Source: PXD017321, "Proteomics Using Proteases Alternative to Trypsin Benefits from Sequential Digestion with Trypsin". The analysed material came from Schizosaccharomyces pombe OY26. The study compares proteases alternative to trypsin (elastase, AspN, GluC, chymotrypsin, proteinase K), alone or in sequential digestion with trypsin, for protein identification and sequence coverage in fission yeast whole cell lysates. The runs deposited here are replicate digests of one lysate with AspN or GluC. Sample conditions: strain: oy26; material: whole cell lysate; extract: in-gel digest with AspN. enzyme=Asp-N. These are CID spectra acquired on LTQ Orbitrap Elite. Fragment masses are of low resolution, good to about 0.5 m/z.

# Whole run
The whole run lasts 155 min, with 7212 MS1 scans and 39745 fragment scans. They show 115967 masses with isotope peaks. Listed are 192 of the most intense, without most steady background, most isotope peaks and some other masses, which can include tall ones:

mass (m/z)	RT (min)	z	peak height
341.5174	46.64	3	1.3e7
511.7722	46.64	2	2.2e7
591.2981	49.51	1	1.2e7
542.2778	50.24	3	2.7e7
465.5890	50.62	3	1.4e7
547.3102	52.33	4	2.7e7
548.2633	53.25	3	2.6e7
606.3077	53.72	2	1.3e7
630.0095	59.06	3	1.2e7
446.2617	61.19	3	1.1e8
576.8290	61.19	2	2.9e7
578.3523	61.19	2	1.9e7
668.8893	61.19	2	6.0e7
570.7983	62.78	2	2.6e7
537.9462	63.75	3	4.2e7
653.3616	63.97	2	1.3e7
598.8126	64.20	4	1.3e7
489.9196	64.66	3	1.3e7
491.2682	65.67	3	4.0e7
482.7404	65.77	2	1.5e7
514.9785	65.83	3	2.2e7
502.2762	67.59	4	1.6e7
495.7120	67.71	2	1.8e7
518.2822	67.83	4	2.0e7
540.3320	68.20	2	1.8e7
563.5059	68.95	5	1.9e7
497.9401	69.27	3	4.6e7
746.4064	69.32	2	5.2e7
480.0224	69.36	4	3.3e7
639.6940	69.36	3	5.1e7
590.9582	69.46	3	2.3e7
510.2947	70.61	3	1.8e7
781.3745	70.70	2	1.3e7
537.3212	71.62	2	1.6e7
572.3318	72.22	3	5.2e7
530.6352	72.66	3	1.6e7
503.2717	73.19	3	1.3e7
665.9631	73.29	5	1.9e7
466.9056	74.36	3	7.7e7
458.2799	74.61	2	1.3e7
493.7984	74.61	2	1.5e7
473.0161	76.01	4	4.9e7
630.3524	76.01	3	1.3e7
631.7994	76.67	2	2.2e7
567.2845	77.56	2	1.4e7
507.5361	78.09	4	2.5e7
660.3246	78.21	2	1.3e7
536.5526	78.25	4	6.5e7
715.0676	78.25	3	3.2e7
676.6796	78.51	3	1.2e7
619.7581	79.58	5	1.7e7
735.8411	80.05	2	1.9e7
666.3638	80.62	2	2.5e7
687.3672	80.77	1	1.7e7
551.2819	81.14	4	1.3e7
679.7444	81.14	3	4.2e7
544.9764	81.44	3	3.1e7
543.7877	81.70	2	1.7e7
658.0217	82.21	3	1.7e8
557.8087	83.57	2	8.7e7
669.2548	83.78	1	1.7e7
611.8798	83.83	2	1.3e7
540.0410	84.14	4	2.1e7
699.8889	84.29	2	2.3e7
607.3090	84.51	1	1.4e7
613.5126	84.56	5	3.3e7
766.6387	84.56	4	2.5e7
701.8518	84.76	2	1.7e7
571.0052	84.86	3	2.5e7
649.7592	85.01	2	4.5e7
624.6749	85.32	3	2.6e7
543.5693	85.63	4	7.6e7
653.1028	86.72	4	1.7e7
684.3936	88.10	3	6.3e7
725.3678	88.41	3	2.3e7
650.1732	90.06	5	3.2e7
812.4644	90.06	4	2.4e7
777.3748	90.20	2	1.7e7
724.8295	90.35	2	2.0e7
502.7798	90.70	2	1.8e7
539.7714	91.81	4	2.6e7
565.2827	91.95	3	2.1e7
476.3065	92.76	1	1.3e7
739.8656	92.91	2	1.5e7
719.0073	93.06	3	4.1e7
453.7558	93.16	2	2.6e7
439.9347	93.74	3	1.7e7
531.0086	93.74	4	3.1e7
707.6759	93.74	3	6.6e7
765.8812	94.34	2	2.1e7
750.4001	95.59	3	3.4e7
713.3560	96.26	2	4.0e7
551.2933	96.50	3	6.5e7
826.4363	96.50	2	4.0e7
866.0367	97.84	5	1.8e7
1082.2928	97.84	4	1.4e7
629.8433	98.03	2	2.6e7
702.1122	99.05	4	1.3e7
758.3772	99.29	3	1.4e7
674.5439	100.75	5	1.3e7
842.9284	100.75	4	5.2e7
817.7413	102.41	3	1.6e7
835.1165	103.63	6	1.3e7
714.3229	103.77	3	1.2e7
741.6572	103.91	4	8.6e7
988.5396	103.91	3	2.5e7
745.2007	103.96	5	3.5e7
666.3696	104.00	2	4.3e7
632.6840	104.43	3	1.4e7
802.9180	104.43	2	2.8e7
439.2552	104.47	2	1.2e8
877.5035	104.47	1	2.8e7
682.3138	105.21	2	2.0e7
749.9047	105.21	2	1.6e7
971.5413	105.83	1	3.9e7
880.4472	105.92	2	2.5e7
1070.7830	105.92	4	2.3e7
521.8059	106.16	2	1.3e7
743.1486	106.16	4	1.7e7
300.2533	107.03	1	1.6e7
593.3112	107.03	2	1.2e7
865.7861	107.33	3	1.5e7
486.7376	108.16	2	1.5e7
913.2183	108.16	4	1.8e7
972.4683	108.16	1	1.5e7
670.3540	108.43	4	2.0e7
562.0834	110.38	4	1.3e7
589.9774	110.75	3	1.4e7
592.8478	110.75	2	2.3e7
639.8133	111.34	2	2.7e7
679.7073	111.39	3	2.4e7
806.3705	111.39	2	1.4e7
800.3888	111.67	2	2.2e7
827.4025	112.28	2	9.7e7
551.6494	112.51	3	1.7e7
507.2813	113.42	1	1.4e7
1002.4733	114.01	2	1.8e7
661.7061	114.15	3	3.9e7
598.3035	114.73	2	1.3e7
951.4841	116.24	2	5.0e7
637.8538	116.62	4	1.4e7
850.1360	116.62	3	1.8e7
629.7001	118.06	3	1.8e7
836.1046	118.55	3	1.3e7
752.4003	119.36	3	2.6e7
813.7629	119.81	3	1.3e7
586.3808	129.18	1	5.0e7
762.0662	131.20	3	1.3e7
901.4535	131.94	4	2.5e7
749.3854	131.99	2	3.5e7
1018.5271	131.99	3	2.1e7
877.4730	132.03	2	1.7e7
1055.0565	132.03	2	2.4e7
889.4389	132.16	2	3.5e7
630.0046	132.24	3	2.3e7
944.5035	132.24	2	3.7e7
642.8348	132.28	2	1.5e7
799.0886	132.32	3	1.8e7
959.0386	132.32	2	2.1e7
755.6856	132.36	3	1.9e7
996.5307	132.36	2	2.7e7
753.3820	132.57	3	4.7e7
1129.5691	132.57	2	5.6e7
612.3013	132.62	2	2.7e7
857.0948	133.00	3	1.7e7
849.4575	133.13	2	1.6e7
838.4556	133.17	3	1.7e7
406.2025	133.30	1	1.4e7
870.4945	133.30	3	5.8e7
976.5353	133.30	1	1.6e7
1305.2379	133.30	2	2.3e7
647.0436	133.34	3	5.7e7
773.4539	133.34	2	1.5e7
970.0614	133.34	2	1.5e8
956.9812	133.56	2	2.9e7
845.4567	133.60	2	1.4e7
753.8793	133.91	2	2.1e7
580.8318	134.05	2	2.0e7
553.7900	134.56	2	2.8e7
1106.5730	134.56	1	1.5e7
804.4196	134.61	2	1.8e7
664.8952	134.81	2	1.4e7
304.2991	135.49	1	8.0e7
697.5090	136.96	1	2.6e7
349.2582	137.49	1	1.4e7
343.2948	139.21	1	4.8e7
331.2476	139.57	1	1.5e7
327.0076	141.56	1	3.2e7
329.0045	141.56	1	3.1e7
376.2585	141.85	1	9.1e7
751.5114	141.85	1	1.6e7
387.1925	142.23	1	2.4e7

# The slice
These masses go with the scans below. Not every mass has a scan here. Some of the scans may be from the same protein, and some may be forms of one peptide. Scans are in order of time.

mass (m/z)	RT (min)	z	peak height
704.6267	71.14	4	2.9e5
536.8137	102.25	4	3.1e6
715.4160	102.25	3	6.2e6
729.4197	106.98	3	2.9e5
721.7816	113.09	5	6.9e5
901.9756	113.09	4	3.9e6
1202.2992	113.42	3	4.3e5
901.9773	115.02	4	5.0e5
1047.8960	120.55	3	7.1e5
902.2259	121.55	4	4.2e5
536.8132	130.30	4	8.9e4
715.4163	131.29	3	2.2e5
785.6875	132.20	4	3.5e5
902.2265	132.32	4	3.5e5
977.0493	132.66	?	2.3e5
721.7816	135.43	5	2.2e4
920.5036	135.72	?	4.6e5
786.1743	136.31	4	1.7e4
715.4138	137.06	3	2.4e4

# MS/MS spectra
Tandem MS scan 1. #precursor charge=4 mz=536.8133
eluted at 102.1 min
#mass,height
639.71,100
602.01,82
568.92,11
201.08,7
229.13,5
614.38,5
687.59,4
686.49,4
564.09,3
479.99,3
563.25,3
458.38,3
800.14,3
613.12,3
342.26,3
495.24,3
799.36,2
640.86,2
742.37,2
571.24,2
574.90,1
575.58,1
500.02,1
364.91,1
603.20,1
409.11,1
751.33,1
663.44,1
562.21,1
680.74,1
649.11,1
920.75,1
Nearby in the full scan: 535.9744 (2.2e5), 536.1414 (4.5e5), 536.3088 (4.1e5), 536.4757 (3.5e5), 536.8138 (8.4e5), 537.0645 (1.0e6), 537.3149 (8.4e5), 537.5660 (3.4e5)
Interpretation: DLIVEAINKAGYEGKIKIGL [strong]
Ions assigned:
201.08	a2
229.13	b2
342.26	b3
568.92	y16^3
602.01	y17^3
639.71	y18^3

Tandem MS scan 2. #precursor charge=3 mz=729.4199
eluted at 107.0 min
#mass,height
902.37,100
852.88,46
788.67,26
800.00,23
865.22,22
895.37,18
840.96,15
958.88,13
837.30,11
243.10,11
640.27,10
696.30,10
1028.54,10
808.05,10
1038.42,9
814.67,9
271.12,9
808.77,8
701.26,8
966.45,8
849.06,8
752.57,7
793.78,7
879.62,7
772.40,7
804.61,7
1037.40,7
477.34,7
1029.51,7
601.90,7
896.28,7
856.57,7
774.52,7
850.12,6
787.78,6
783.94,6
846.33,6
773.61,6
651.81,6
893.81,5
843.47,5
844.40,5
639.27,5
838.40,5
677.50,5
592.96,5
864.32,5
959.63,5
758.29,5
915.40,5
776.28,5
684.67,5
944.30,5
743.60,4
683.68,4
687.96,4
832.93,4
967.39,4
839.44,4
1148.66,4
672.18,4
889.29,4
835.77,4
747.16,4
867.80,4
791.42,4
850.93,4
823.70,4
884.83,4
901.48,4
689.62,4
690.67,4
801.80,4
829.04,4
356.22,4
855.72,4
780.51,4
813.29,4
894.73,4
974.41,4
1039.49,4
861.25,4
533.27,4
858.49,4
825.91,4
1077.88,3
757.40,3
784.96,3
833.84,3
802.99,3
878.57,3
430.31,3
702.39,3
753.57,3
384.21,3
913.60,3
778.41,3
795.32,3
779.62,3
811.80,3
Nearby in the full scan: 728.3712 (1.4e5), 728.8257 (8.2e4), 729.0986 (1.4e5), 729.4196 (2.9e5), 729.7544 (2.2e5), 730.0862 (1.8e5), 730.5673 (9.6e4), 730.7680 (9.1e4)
Interpretation: [+42.0106]-DLIVEAINKAGYEGKIKIGL [moderate]
Ions assigned:
243.10	a2
271.12	b2
384.21	b3
430.31	y4
696.30	y13^2
852.88	y16^2
902.37	y17^2
958.88	y18^2
1028.54	b19^2
1038.42	b9
1039.49	b9 iso1

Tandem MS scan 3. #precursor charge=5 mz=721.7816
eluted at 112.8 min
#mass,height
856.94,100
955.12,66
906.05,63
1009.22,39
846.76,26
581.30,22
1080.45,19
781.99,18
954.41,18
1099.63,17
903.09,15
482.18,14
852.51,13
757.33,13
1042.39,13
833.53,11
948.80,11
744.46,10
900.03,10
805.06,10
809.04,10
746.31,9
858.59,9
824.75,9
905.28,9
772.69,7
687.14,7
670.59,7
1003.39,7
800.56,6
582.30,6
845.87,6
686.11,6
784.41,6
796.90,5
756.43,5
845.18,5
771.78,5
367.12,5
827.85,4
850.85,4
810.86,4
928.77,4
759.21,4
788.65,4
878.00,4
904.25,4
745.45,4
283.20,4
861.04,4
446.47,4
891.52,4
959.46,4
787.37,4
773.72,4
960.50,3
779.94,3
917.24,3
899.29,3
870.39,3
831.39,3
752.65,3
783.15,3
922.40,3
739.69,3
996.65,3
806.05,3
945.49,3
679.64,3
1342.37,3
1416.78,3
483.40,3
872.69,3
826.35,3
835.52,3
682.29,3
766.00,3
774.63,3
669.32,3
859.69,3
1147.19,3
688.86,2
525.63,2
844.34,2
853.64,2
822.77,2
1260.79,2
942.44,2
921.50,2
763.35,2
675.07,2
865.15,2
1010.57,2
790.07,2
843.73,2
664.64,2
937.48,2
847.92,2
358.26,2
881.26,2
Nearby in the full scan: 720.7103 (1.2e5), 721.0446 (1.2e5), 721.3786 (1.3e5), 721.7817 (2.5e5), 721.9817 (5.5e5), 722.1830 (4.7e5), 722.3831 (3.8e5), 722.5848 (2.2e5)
Interpretation: DLIVEAINKAGYEGKIKIGLDVASSEFYVDGKY [strong]
Ions assigned:
367.12	y3
482.18	y4
581.30	y5
582.30	y5 iso1
744.46	y6
745.45	y6 iso1
833.53	b24^3
846.76	y23^3
891.52	y7
996.65	b9
1009.22	b28^3
1080.45	b30^3
1099.63	b31^3
1416.78	b13

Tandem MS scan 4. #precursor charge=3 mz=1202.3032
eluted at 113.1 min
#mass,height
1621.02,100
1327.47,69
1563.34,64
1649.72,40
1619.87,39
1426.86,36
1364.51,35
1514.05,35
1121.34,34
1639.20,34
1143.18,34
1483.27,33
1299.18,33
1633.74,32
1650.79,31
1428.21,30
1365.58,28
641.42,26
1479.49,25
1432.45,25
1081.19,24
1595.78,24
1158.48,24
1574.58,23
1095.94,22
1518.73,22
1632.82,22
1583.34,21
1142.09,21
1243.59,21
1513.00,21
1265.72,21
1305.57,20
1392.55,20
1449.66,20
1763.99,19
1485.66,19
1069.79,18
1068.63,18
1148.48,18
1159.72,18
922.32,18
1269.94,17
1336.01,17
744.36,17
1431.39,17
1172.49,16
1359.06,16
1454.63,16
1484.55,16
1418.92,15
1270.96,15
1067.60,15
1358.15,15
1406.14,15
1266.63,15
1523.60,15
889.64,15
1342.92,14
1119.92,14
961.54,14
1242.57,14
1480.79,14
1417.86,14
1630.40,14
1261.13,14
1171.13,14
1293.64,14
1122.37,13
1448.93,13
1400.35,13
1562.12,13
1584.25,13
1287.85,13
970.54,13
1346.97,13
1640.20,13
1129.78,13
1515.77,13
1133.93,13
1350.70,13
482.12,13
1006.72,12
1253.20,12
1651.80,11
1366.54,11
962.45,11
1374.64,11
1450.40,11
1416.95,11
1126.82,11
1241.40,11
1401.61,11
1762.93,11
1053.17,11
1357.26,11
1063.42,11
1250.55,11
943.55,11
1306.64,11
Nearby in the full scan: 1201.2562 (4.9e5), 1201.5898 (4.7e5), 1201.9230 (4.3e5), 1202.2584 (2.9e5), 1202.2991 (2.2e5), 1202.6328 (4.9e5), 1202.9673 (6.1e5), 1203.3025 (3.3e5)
Interpretation: DLIVEAINKAGYEGKIKIGLDVASSEFYVDGKY [very strong]
Ions assigned:
482.12	y4
641.42	b6
744.36	y6
922.32	b17^2
1067.60	b10
1121.34	b21^2
1241.40	y22^2 or b24-17^2
1364.51	y12
1365.58	y12 iso1
1431.39	b27^2
1479.49	y13
1513.00	b28^2
1619.87	b30^2
1639.20	b31-18^2
1649.72	y15
1650.79	y15 iso1
1762.93	y16

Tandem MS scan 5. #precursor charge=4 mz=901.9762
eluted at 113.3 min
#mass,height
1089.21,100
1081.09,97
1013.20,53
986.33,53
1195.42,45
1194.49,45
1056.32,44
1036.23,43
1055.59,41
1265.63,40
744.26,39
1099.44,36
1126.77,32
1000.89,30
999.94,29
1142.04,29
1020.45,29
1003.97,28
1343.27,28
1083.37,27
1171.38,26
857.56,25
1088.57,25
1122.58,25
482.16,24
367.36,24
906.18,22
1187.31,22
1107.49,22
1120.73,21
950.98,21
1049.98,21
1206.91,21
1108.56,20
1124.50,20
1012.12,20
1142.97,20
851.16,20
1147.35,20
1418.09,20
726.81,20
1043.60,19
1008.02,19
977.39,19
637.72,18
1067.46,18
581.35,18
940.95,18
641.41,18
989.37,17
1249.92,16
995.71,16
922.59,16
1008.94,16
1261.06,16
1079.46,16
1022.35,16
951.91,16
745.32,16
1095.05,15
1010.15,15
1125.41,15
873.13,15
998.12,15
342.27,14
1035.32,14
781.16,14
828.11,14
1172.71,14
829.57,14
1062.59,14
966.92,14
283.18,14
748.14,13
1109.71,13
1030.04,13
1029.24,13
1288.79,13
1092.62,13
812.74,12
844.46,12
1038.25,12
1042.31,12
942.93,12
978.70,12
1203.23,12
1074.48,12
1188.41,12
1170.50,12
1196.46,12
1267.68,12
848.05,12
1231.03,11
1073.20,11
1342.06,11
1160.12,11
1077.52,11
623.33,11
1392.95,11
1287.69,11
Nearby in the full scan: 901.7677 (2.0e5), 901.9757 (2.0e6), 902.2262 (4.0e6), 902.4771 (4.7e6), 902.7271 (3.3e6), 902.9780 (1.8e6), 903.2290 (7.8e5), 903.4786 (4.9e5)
The same neutral mass as scan 3, in a different charge state and at about the same time. The peaks in common include that scan's b31^3, y4, y5 and y6.
Interpretation: DLIVEAINKAGYEGKIKIGLDVASSEFYVDGKY [very strong]
Ions assigned:
482.16	y4
581.35	y5
623.33	b6-18
641.41	b6
744.26	y6
745.32	y6 iso1
978.70	b18^2
1020.45	y8
1055.59	y29^3
1095.05	y20^2
1099.44	b31^3
1107.49	y9
1124.50	b11
1125.41	b11 iso1
1194.49	y10
1249.92	b24^2
1265.63	y11
1287.69	b12

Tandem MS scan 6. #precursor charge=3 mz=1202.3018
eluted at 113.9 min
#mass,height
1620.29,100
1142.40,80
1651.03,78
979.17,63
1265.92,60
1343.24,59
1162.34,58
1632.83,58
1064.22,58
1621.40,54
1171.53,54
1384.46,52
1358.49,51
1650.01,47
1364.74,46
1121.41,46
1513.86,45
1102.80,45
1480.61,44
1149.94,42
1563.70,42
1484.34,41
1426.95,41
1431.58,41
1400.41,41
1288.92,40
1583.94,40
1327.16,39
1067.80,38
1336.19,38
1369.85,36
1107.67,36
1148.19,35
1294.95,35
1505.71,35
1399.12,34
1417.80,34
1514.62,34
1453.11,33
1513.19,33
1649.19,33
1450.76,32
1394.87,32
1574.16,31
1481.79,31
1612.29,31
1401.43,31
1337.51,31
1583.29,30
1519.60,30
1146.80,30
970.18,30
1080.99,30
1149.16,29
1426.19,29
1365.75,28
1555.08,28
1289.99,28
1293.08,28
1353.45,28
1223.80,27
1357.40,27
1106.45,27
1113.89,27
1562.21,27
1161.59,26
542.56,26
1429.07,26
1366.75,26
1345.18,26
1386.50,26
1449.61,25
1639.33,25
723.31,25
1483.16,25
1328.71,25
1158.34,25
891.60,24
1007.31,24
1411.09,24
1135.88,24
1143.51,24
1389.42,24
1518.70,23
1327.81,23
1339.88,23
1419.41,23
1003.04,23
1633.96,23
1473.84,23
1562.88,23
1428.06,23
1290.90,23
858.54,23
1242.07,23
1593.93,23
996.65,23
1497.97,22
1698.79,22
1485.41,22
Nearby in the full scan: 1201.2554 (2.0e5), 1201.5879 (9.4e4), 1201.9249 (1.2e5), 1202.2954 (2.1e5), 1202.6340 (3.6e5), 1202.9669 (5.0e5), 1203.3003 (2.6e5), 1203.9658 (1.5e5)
Same precursor as scan 4. The peaks in common include scan 4's b10, b21^2, b27^2, b28^2, b30^2, y12 and y15.
Interpretation: DLIVEAINKAGYEGKIKIGLDVASSEFYVDGKY [very strong]
Ions assigned:
891.60	y7
996.65	b9
1007.31	b19^2
1067.80	b10
1107.67	y9
1121.41	b21^2
1142.40	b32^3
1265.92	y11
1364.74	y12
1365.75	y12 iso1
1431.58	b27^2
1473.84	b14
1483.16	y27^2
1513.19	b28^2
1518.70	y28^2
1583.29	y29^2
1620.29	b30^2
1632.83	y30^2
1650.01	y15

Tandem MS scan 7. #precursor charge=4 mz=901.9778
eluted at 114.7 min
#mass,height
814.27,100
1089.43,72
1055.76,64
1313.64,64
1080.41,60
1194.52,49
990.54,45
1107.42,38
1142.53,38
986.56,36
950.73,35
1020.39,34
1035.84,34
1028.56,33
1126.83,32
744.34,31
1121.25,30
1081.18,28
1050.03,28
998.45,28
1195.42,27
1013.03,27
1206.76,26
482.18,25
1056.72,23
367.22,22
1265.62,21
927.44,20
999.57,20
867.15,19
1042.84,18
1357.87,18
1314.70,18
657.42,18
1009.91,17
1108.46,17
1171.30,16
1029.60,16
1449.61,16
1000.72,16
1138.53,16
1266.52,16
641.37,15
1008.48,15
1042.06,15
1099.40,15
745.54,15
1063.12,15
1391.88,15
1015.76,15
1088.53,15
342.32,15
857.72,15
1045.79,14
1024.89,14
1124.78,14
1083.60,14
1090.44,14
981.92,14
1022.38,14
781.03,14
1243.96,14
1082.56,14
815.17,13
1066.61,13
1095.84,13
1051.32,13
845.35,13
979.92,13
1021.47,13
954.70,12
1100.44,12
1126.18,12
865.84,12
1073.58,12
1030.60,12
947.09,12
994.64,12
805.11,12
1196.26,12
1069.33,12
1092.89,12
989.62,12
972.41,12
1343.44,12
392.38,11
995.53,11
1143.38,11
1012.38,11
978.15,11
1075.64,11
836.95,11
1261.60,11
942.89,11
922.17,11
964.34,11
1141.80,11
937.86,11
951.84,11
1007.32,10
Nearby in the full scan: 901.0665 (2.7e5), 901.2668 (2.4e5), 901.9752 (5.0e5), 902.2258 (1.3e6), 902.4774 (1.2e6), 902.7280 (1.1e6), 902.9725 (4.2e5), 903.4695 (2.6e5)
The same neutral mass as scan 6, in a different charge state. The peaks in common include scan 6's b19^2, b21^2, y9 and y11.
Interpretation: DLIVEAINKAGYEGKIKIGLDVASSEFYVDGKY [very strong]
Ions assigned:
367.22	y3
482.18	y4
641.37	b6
744.34	y6
745.54	y6 iso1
922.17	b17^2
1007.32	b19^2
1020.39	y8
1021.47	y8 iso1
1055.76	y29^3
1066.61	y19^2
1080.41	b30^3
1089.43	y9-18
1107.42	y9
1108.46	y9 iso1
1121.25	b21^2
1194.52	y10
1195.42	y10 iso1
1265.62	y11
1266.52	y11 iso1
1357.87	b26^2

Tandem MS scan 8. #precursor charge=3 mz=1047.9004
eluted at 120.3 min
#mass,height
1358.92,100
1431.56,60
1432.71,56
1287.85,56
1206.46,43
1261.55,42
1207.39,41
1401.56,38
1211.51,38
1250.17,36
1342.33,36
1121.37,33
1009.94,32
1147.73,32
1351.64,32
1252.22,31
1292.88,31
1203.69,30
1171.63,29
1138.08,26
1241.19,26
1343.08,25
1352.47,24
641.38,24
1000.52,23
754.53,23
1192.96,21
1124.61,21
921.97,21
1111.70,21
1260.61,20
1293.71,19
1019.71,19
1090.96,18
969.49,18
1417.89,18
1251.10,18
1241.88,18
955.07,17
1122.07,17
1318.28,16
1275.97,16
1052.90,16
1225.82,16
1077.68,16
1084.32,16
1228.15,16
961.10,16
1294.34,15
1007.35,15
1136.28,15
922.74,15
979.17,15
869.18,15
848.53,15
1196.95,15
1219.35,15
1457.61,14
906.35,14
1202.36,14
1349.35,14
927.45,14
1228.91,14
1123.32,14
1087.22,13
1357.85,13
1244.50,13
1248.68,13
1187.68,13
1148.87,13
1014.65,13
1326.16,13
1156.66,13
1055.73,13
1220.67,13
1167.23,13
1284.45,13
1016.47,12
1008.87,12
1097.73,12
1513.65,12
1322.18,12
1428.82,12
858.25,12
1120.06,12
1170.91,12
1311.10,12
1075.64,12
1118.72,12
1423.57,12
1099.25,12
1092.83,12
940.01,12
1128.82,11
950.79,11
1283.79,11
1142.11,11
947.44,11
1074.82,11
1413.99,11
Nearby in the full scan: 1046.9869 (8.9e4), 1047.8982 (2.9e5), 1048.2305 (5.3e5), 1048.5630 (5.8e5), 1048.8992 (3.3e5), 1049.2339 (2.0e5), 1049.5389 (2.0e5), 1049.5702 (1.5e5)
Relative to scan 5, the neutral mass is about 463.20 Da lighter. Recurring here: scan 5's b6, b11, b12 and b24^2.
Interpretation: DLIVEAINKAGYEGKIKIGLDVASSEFYV [very strong]
Ions assigned:
641.38	b6
754.53	b7
858.25	b16^2 or y24^3
921.97	b17^2
1007.35	b19^2
1009.94	y18^2 or y28^3
1016.47	y9
1121.37	b21^2
1124.61	b11
1170.91	b22^2
1206.46	b23^2
1250.17	b24^2
1287.85	b12
1351.64	y25^2
1357.85	b26^2
1431.56	b27^2
1457.61	y27^2

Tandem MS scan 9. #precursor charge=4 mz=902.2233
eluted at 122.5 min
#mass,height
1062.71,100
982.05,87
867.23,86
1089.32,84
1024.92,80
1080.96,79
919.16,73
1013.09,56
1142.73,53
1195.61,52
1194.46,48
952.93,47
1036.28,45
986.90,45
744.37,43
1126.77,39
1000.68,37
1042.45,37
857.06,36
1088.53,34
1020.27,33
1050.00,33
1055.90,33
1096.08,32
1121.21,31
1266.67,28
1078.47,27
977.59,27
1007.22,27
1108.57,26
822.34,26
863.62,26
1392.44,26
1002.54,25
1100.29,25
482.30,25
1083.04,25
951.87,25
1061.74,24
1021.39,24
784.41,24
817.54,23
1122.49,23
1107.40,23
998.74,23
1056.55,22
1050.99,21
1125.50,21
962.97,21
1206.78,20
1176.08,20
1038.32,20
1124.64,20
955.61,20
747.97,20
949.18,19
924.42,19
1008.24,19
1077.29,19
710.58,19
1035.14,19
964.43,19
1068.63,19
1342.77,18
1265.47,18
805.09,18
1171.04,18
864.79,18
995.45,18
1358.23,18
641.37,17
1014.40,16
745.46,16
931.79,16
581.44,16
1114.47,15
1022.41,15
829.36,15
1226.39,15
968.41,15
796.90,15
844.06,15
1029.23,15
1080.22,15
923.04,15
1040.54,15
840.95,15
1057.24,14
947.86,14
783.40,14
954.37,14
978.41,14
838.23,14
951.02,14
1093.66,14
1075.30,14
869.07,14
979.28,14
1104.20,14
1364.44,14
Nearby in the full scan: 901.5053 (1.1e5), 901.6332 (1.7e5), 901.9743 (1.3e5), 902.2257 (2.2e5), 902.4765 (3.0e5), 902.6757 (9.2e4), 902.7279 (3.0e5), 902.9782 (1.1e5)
Compared with scan 4, the neutral mass is about 0.98 Da heavier. Recurring here: scan 4's b6, y4, y6 and y12.
Interpretation: DLIVEAIN[+0.9840]KAGYEGKIKIGLDVASSEFYVDGKY [weak] / DLIVEAINKAGYEGKIKIGLDVASSEFYVDGKY at M+1 [very weak]
Ions assigned for the leading candidate:
482.30	y4
641.37	b6
744.37	y6
745.46	y6 iso1
1013.09	y28^3
1020.27	y8
1021.39	y8 iso1
1042.45	b29^3
1068.63	b10
1107.40	y9
1108.57	b11-17
1125.50	b11
1126.77	y31^3
1171.04	b22^2
1194.46	y10
1206.78	b23^2
1265.47	y11
1358.23	b26^2
1364.44	y12

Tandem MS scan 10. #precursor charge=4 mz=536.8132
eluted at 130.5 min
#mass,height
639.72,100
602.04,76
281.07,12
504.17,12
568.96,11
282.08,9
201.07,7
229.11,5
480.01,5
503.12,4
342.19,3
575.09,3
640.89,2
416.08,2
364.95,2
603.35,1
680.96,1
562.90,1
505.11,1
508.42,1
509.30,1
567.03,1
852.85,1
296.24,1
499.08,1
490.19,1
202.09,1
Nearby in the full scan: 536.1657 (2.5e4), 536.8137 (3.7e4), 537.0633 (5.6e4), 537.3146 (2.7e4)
The same precursor as scan 1, but 28 min later. Shared peaks include that scan's b2, b3, y16^3, y17^3 and y18^3.
Interpretation: DLIVEAINKAGYEGKIKIGL [strong]
Ions assigned:
201.07	a2
229.11	b2
342.19	b3
568.96	y16^3
575.09	y11^2
602.04	y17^3
639.72	y18^3

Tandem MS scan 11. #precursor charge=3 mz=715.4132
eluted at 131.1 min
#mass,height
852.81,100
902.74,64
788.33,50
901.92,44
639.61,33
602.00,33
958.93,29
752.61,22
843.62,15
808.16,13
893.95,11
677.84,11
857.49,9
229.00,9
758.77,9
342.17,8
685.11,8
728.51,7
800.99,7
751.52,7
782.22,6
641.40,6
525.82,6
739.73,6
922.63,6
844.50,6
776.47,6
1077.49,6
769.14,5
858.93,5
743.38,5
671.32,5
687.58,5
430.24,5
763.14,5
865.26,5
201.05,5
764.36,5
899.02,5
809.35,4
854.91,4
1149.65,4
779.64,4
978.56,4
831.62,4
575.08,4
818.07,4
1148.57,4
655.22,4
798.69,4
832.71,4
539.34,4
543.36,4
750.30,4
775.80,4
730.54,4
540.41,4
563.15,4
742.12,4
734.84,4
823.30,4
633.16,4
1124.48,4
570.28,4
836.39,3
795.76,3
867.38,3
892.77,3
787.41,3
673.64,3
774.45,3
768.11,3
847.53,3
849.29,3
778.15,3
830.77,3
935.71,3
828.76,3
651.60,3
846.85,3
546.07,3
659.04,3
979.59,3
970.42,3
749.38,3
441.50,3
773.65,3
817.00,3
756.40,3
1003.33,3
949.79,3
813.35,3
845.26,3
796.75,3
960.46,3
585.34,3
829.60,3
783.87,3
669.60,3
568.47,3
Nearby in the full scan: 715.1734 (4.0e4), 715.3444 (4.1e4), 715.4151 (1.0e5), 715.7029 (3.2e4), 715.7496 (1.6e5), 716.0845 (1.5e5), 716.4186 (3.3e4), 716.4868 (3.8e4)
Same neutral mass as scan 10, in a different charge state. Shared peaks include scan 10's b2, b3, y17^3 and y18^3.
Interpretation: DLIVEAINKAGYEGKIKIGL [very strong]
Ions assigned:
201.05	a2
229.00	b2
342.17	b3
430.24	y4
543.36	y5
570.28	b5
602.00	y17^3
639.61	y18^3
641.40	b6
728.51	y7
752.61	y14^2
788.33	y15^2
843.62	y16-18^2
852.81	y16^2
857.49	y8
901.92	y17^2
958.93	y18^2
1148.57	y11

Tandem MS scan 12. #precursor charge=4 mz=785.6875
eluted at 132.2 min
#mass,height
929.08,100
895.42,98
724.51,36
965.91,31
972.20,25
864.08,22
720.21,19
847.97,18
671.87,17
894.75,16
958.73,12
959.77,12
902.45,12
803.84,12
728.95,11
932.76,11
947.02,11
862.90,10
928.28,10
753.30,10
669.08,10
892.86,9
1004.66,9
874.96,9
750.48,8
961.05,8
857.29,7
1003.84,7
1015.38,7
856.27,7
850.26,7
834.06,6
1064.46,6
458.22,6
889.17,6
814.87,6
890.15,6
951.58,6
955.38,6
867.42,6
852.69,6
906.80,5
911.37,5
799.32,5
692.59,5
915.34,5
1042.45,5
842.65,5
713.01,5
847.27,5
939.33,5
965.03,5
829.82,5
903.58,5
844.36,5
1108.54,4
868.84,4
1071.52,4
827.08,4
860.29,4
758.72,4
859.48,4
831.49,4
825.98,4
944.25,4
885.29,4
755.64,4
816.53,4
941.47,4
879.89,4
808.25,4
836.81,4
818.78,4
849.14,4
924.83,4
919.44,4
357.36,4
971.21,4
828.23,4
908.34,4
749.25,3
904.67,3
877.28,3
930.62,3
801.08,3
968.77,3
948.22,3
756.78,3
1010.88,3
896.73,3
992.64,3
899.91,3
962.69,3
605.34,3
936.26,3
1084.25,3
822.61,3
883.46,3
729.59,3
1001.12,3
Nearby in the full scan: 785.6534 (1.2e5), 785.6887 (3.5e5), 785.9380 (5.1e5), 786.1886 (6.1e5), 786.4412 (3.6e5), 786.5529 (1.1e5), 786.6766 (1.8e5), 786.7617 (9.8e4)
Interpretation: DLQTPQEALDLIVEAINKAGYEGKIKIGL [strong]
Ions assigned:
458.22	b4
753.30	y21^3
883.46	b8
902.45	y17^2
932.76	b17^2
947.02	b26^3
958.73	y18^2

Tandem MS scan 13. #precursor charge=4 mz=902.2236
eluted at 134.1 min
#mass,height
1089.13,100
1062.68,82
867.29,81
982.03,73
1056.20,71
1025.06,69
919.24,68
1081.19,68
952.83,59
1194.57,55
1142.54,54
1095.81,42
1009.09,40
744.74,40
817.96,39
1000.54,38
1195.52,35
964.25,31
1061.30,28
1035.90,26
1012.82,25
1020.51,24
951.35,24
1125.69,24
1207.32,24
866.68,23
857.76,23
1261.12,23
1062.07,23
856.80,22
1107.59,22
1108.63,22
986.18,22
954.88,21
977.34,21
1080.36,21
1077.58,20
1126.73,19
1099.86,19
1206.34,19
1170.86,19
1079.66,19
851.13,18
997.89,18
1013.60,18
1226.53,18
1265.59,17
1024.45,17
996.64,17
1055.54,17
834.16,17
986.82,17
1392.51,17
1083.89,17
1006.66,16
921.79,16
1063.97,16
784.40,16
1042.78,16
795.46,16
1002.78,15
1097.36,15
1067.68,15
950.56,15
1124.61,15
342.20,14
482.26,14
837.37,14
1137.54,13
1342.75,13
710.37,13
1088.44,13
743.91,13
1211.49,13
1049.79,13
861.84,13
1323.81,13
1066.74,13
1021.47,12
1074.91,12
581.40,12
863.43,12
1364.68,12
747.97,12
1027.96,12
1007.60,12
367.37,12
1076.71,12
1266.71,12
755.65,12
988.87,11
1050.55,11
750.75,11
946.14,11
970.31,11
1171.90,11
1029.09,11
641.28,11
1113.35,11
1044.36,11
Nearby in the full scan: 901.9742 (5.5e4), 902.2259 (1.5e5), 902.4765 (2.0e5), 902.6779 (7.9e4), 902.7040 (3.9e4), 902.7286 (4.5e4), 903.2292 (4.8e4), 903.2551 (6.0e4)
Interpretation: DLIVEAINKAGYEGKIKIGLDVASSEFYVDGKY at M+1 [moderate] / DLIVEAIN[+0.9840]KAGYEGKIKIGLDVASSEFYVDGKY [very weak]
Ions assigned for the leading candidate:
342.20	b3
367.37	y3
482.26	y4
581.40	y5
641.28	b6
946.14	y17^2
996.64	b9
1002.78	y18^2
1009.09	b28^3
1020.51	y8
1021.47	y8 iso1
1063.97	b20^2
1066.74	y19^2
1067.68	b10
1107.59	y9
1124.61	b11
1170.86	b22^2
1194.57	y10
1195.52	y10 iso1
1206.34	b23^2
1265.59	y11
1266.71	y11 iso1
1364.68	y12

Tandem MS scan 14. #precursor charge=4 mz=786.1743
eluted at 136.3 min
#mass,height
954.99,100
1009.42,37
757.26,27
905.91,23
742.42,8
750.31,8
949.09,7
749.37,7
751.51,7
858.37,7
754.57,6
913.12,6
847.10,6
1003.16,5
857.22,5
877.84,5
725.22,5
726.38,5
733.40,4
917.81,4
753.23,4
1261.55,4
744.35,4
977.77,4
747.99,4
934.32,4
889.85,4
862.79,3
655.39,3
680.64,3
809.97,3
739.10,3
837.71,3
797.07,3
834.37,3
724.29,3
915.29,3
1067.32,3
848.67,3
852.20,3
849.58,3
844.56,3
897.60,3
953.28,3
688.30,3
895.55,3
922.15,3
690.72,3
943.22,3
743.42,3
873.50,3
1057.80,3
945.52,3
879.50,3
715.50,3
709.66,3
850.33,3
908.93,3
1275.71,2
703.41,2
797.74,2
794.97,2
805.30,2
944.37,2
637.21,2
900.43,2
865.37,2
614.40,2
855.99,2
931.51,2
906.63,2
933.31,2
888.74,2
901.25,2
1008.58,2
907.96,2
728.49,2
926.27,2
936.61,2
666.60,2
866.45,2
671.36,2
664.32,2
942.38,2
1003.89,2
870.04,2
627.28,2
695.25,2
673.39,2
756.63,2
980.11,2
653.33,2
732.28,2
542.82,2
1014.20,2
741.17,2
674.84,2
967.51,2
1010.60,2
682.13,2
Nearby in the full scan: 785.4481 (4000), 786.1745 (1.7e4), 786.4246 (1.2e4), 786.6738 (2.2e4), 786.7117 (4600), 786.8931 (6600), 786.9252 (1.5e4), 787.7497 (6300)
Interpretation: DLIVEAINKAGYEGKIKIGLDVASSEFYV [strong]
Ions assigned:
905.91	b26^3
954.99	b27^3
1009.42	y18^2

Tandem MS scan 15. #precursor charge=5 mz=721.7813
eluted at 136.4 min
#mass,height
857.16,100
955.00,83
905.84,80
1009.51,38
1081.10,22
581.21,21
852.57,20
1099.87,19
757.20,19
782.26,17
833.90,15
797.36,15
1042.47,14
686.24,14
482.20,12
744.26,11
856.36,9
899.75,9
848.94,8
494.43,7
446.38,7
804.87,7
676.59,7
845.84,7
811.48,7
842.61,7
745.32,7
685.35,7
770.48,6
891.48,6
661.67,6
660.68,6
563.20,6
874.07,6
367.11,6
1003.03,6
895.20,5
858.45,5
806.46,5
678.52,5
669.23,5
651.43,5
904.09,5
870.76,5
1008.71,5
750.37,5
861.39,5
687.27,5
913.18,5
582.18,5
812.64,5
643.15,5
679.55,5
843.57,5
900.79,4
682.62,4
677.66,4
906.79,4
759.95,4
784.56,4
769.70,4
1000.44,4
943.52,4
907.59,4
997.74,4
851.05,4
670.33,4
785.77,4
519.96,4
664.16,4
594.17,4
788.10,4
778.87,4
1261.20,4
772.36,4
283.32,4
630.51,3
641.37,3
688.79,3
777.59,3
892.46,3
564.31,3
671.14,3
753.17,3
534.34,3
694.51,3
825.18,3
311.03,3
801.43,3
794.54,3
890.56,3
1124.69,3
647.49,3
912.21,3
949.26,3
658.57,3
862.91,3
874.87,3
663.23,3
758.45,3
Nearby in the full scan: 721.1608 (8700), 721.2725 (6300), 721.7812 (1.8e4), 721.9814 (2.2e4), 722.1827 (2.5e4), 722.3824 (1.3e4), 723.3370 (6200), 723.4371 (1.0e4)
The same precursor as scan 3, but 24 min later. Shared peaks include that scan's y3, y4, y5, y6 and y7.
Interpretation: DLIVEAINKAGYEGKIKIGLDVASSEFYVDGKY [very strong]
Ions assigned:
367.11	y3
482.20	y4
581.21	y5
582.18	y5 iso1
641.37	b6
744.26	y6
745.32	y6 iso1
797.36	y14^2
848.94	b16-18^2
891.48	y7
892.46	y7 iso1
905.84	b26^3
955.00	b27^3
1124.69	b11

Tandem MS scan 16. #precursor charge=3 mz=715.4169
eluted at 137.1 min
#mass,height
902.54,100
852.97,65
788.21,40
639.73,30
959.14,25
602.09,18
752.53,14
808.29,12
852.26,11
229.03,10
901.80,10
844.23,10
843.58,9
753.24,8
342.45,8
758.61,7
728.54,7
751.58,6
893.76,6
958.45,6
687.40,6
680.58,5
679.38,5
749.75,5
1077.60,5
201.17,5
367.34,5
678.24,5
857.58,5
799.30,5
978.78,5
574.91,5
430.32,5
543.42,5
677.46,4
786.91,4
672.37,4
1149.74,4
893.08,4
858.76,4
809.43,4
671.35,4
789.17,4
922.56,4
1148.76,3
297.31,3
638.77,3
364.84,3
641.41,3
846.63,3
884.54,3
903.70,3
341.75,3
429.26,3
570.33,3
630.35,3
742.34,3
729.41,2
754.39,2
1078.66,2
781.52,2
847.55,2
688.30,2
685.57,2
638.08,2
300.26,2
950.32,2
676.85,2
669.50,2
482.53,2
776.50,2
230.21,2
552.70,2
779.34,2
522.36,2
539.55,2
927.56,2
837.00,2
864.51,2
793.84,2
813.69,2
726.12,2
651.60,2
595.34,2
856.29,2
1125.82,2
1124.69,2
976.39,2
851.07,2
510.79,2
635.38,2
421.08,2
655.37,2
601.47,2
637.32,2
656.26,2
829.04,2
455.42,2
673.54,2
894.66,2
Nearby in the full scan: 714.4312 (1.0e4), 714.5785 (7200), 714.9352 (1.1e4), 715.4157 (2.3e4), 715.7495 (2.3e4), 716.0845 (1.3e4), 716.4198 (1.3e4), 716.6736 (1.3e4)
Same neutral mass as scan 1, in a different charge state, but 35 min later. Shared peaks include that scan's b2, y17^3 and y18^3.
Interpretation: DLIVEAINKAGYEGKIKIGL [very strong]
Ions assigned:
201.17	a2
229.03	b2
430.32	y4
543.42	y5
570.33	b5
574.91	y11^2
602.09	y17^3
639.73	y18^3
641.41	b6
728.54	y7
729.41	y7 iso1
752.53	y14^2
788.21	y15^2
843.58	y16-18^2
852.97	y16^2
857.58	y8
901.80	y17^2
1077.60	y10
1078.66	y10 iso1
1148.76	y11

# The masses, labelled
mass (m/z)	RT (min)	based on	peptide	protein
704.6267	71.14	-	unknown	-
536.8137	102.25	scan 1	DLIVEAINKAGYEGKIKIGL	eno101
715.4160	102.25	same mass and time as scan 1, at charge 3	DLIVEAINKAGYEGKIKIGL	eno101
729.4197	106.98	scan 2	[+42.0106]-DLIVEAINKAGYEGKIKIGL (uncertain)	eno101, if the peptide is right
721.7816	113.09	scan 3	DLIVEAINKAGYEGKIKIGLDVASSEFYVDGKY	eno101
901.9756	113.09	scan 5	DLIVEAINKAGYEGKIKIGLDVASSEFYVDGKY	eno101
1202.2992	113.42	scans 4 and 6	DLIVEAINKAGYEGKIKIGLDVASSEFYVDGKY	eno101
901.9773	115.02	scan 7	DLIVEAINKAGYEGKIKIGLDVASSEFYVDGKY	eno101
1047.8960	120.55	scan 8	DLIVEAINKAGYEGKIKIGLDVASSEFYV	eno101
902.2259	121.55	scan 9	DLIVEAIN[+0.9840]KAGYEGKIKIGLDVASSEFYVDGKY (uncertain)	eno101
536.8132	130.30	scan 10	DLIVEAINKAGYEGKIKIGL	eno101
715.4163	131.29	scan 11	DLIVEAINKAGYEGKIKIGL	eno101
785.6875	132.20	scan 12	DLQTPQEALDLIVEAINKAGYEGKIKIGL	eno101
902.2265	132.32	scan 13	DLIVEAINKAGYEGKIKIGLDVASSEFYVDGKY at M+1 (uncertain)	eno101, if the peptide is right
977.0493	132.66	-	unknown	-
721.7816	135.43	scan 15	DLIVEAINKAGYEGKIKIGLDVASSEFYVDGKY	eno101
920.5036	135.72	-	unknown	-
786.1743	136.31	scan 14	DLIVEAINKAGYEGKIKIGLDVASSEFYV	eno101
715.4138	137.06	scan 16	DLIVEAINKAGYEGKIKIGL	eno101

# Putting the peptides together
- Scans 1, 3, 4, 5, 6, 7, 8, 9, 10, 11, 12, 14, 15 and 16: 4 peptides of Enolase 1-1 (eno101, P40370). These scans cover residues 217-258 of its 439 residues. Scans 2 and 13 may belong here too.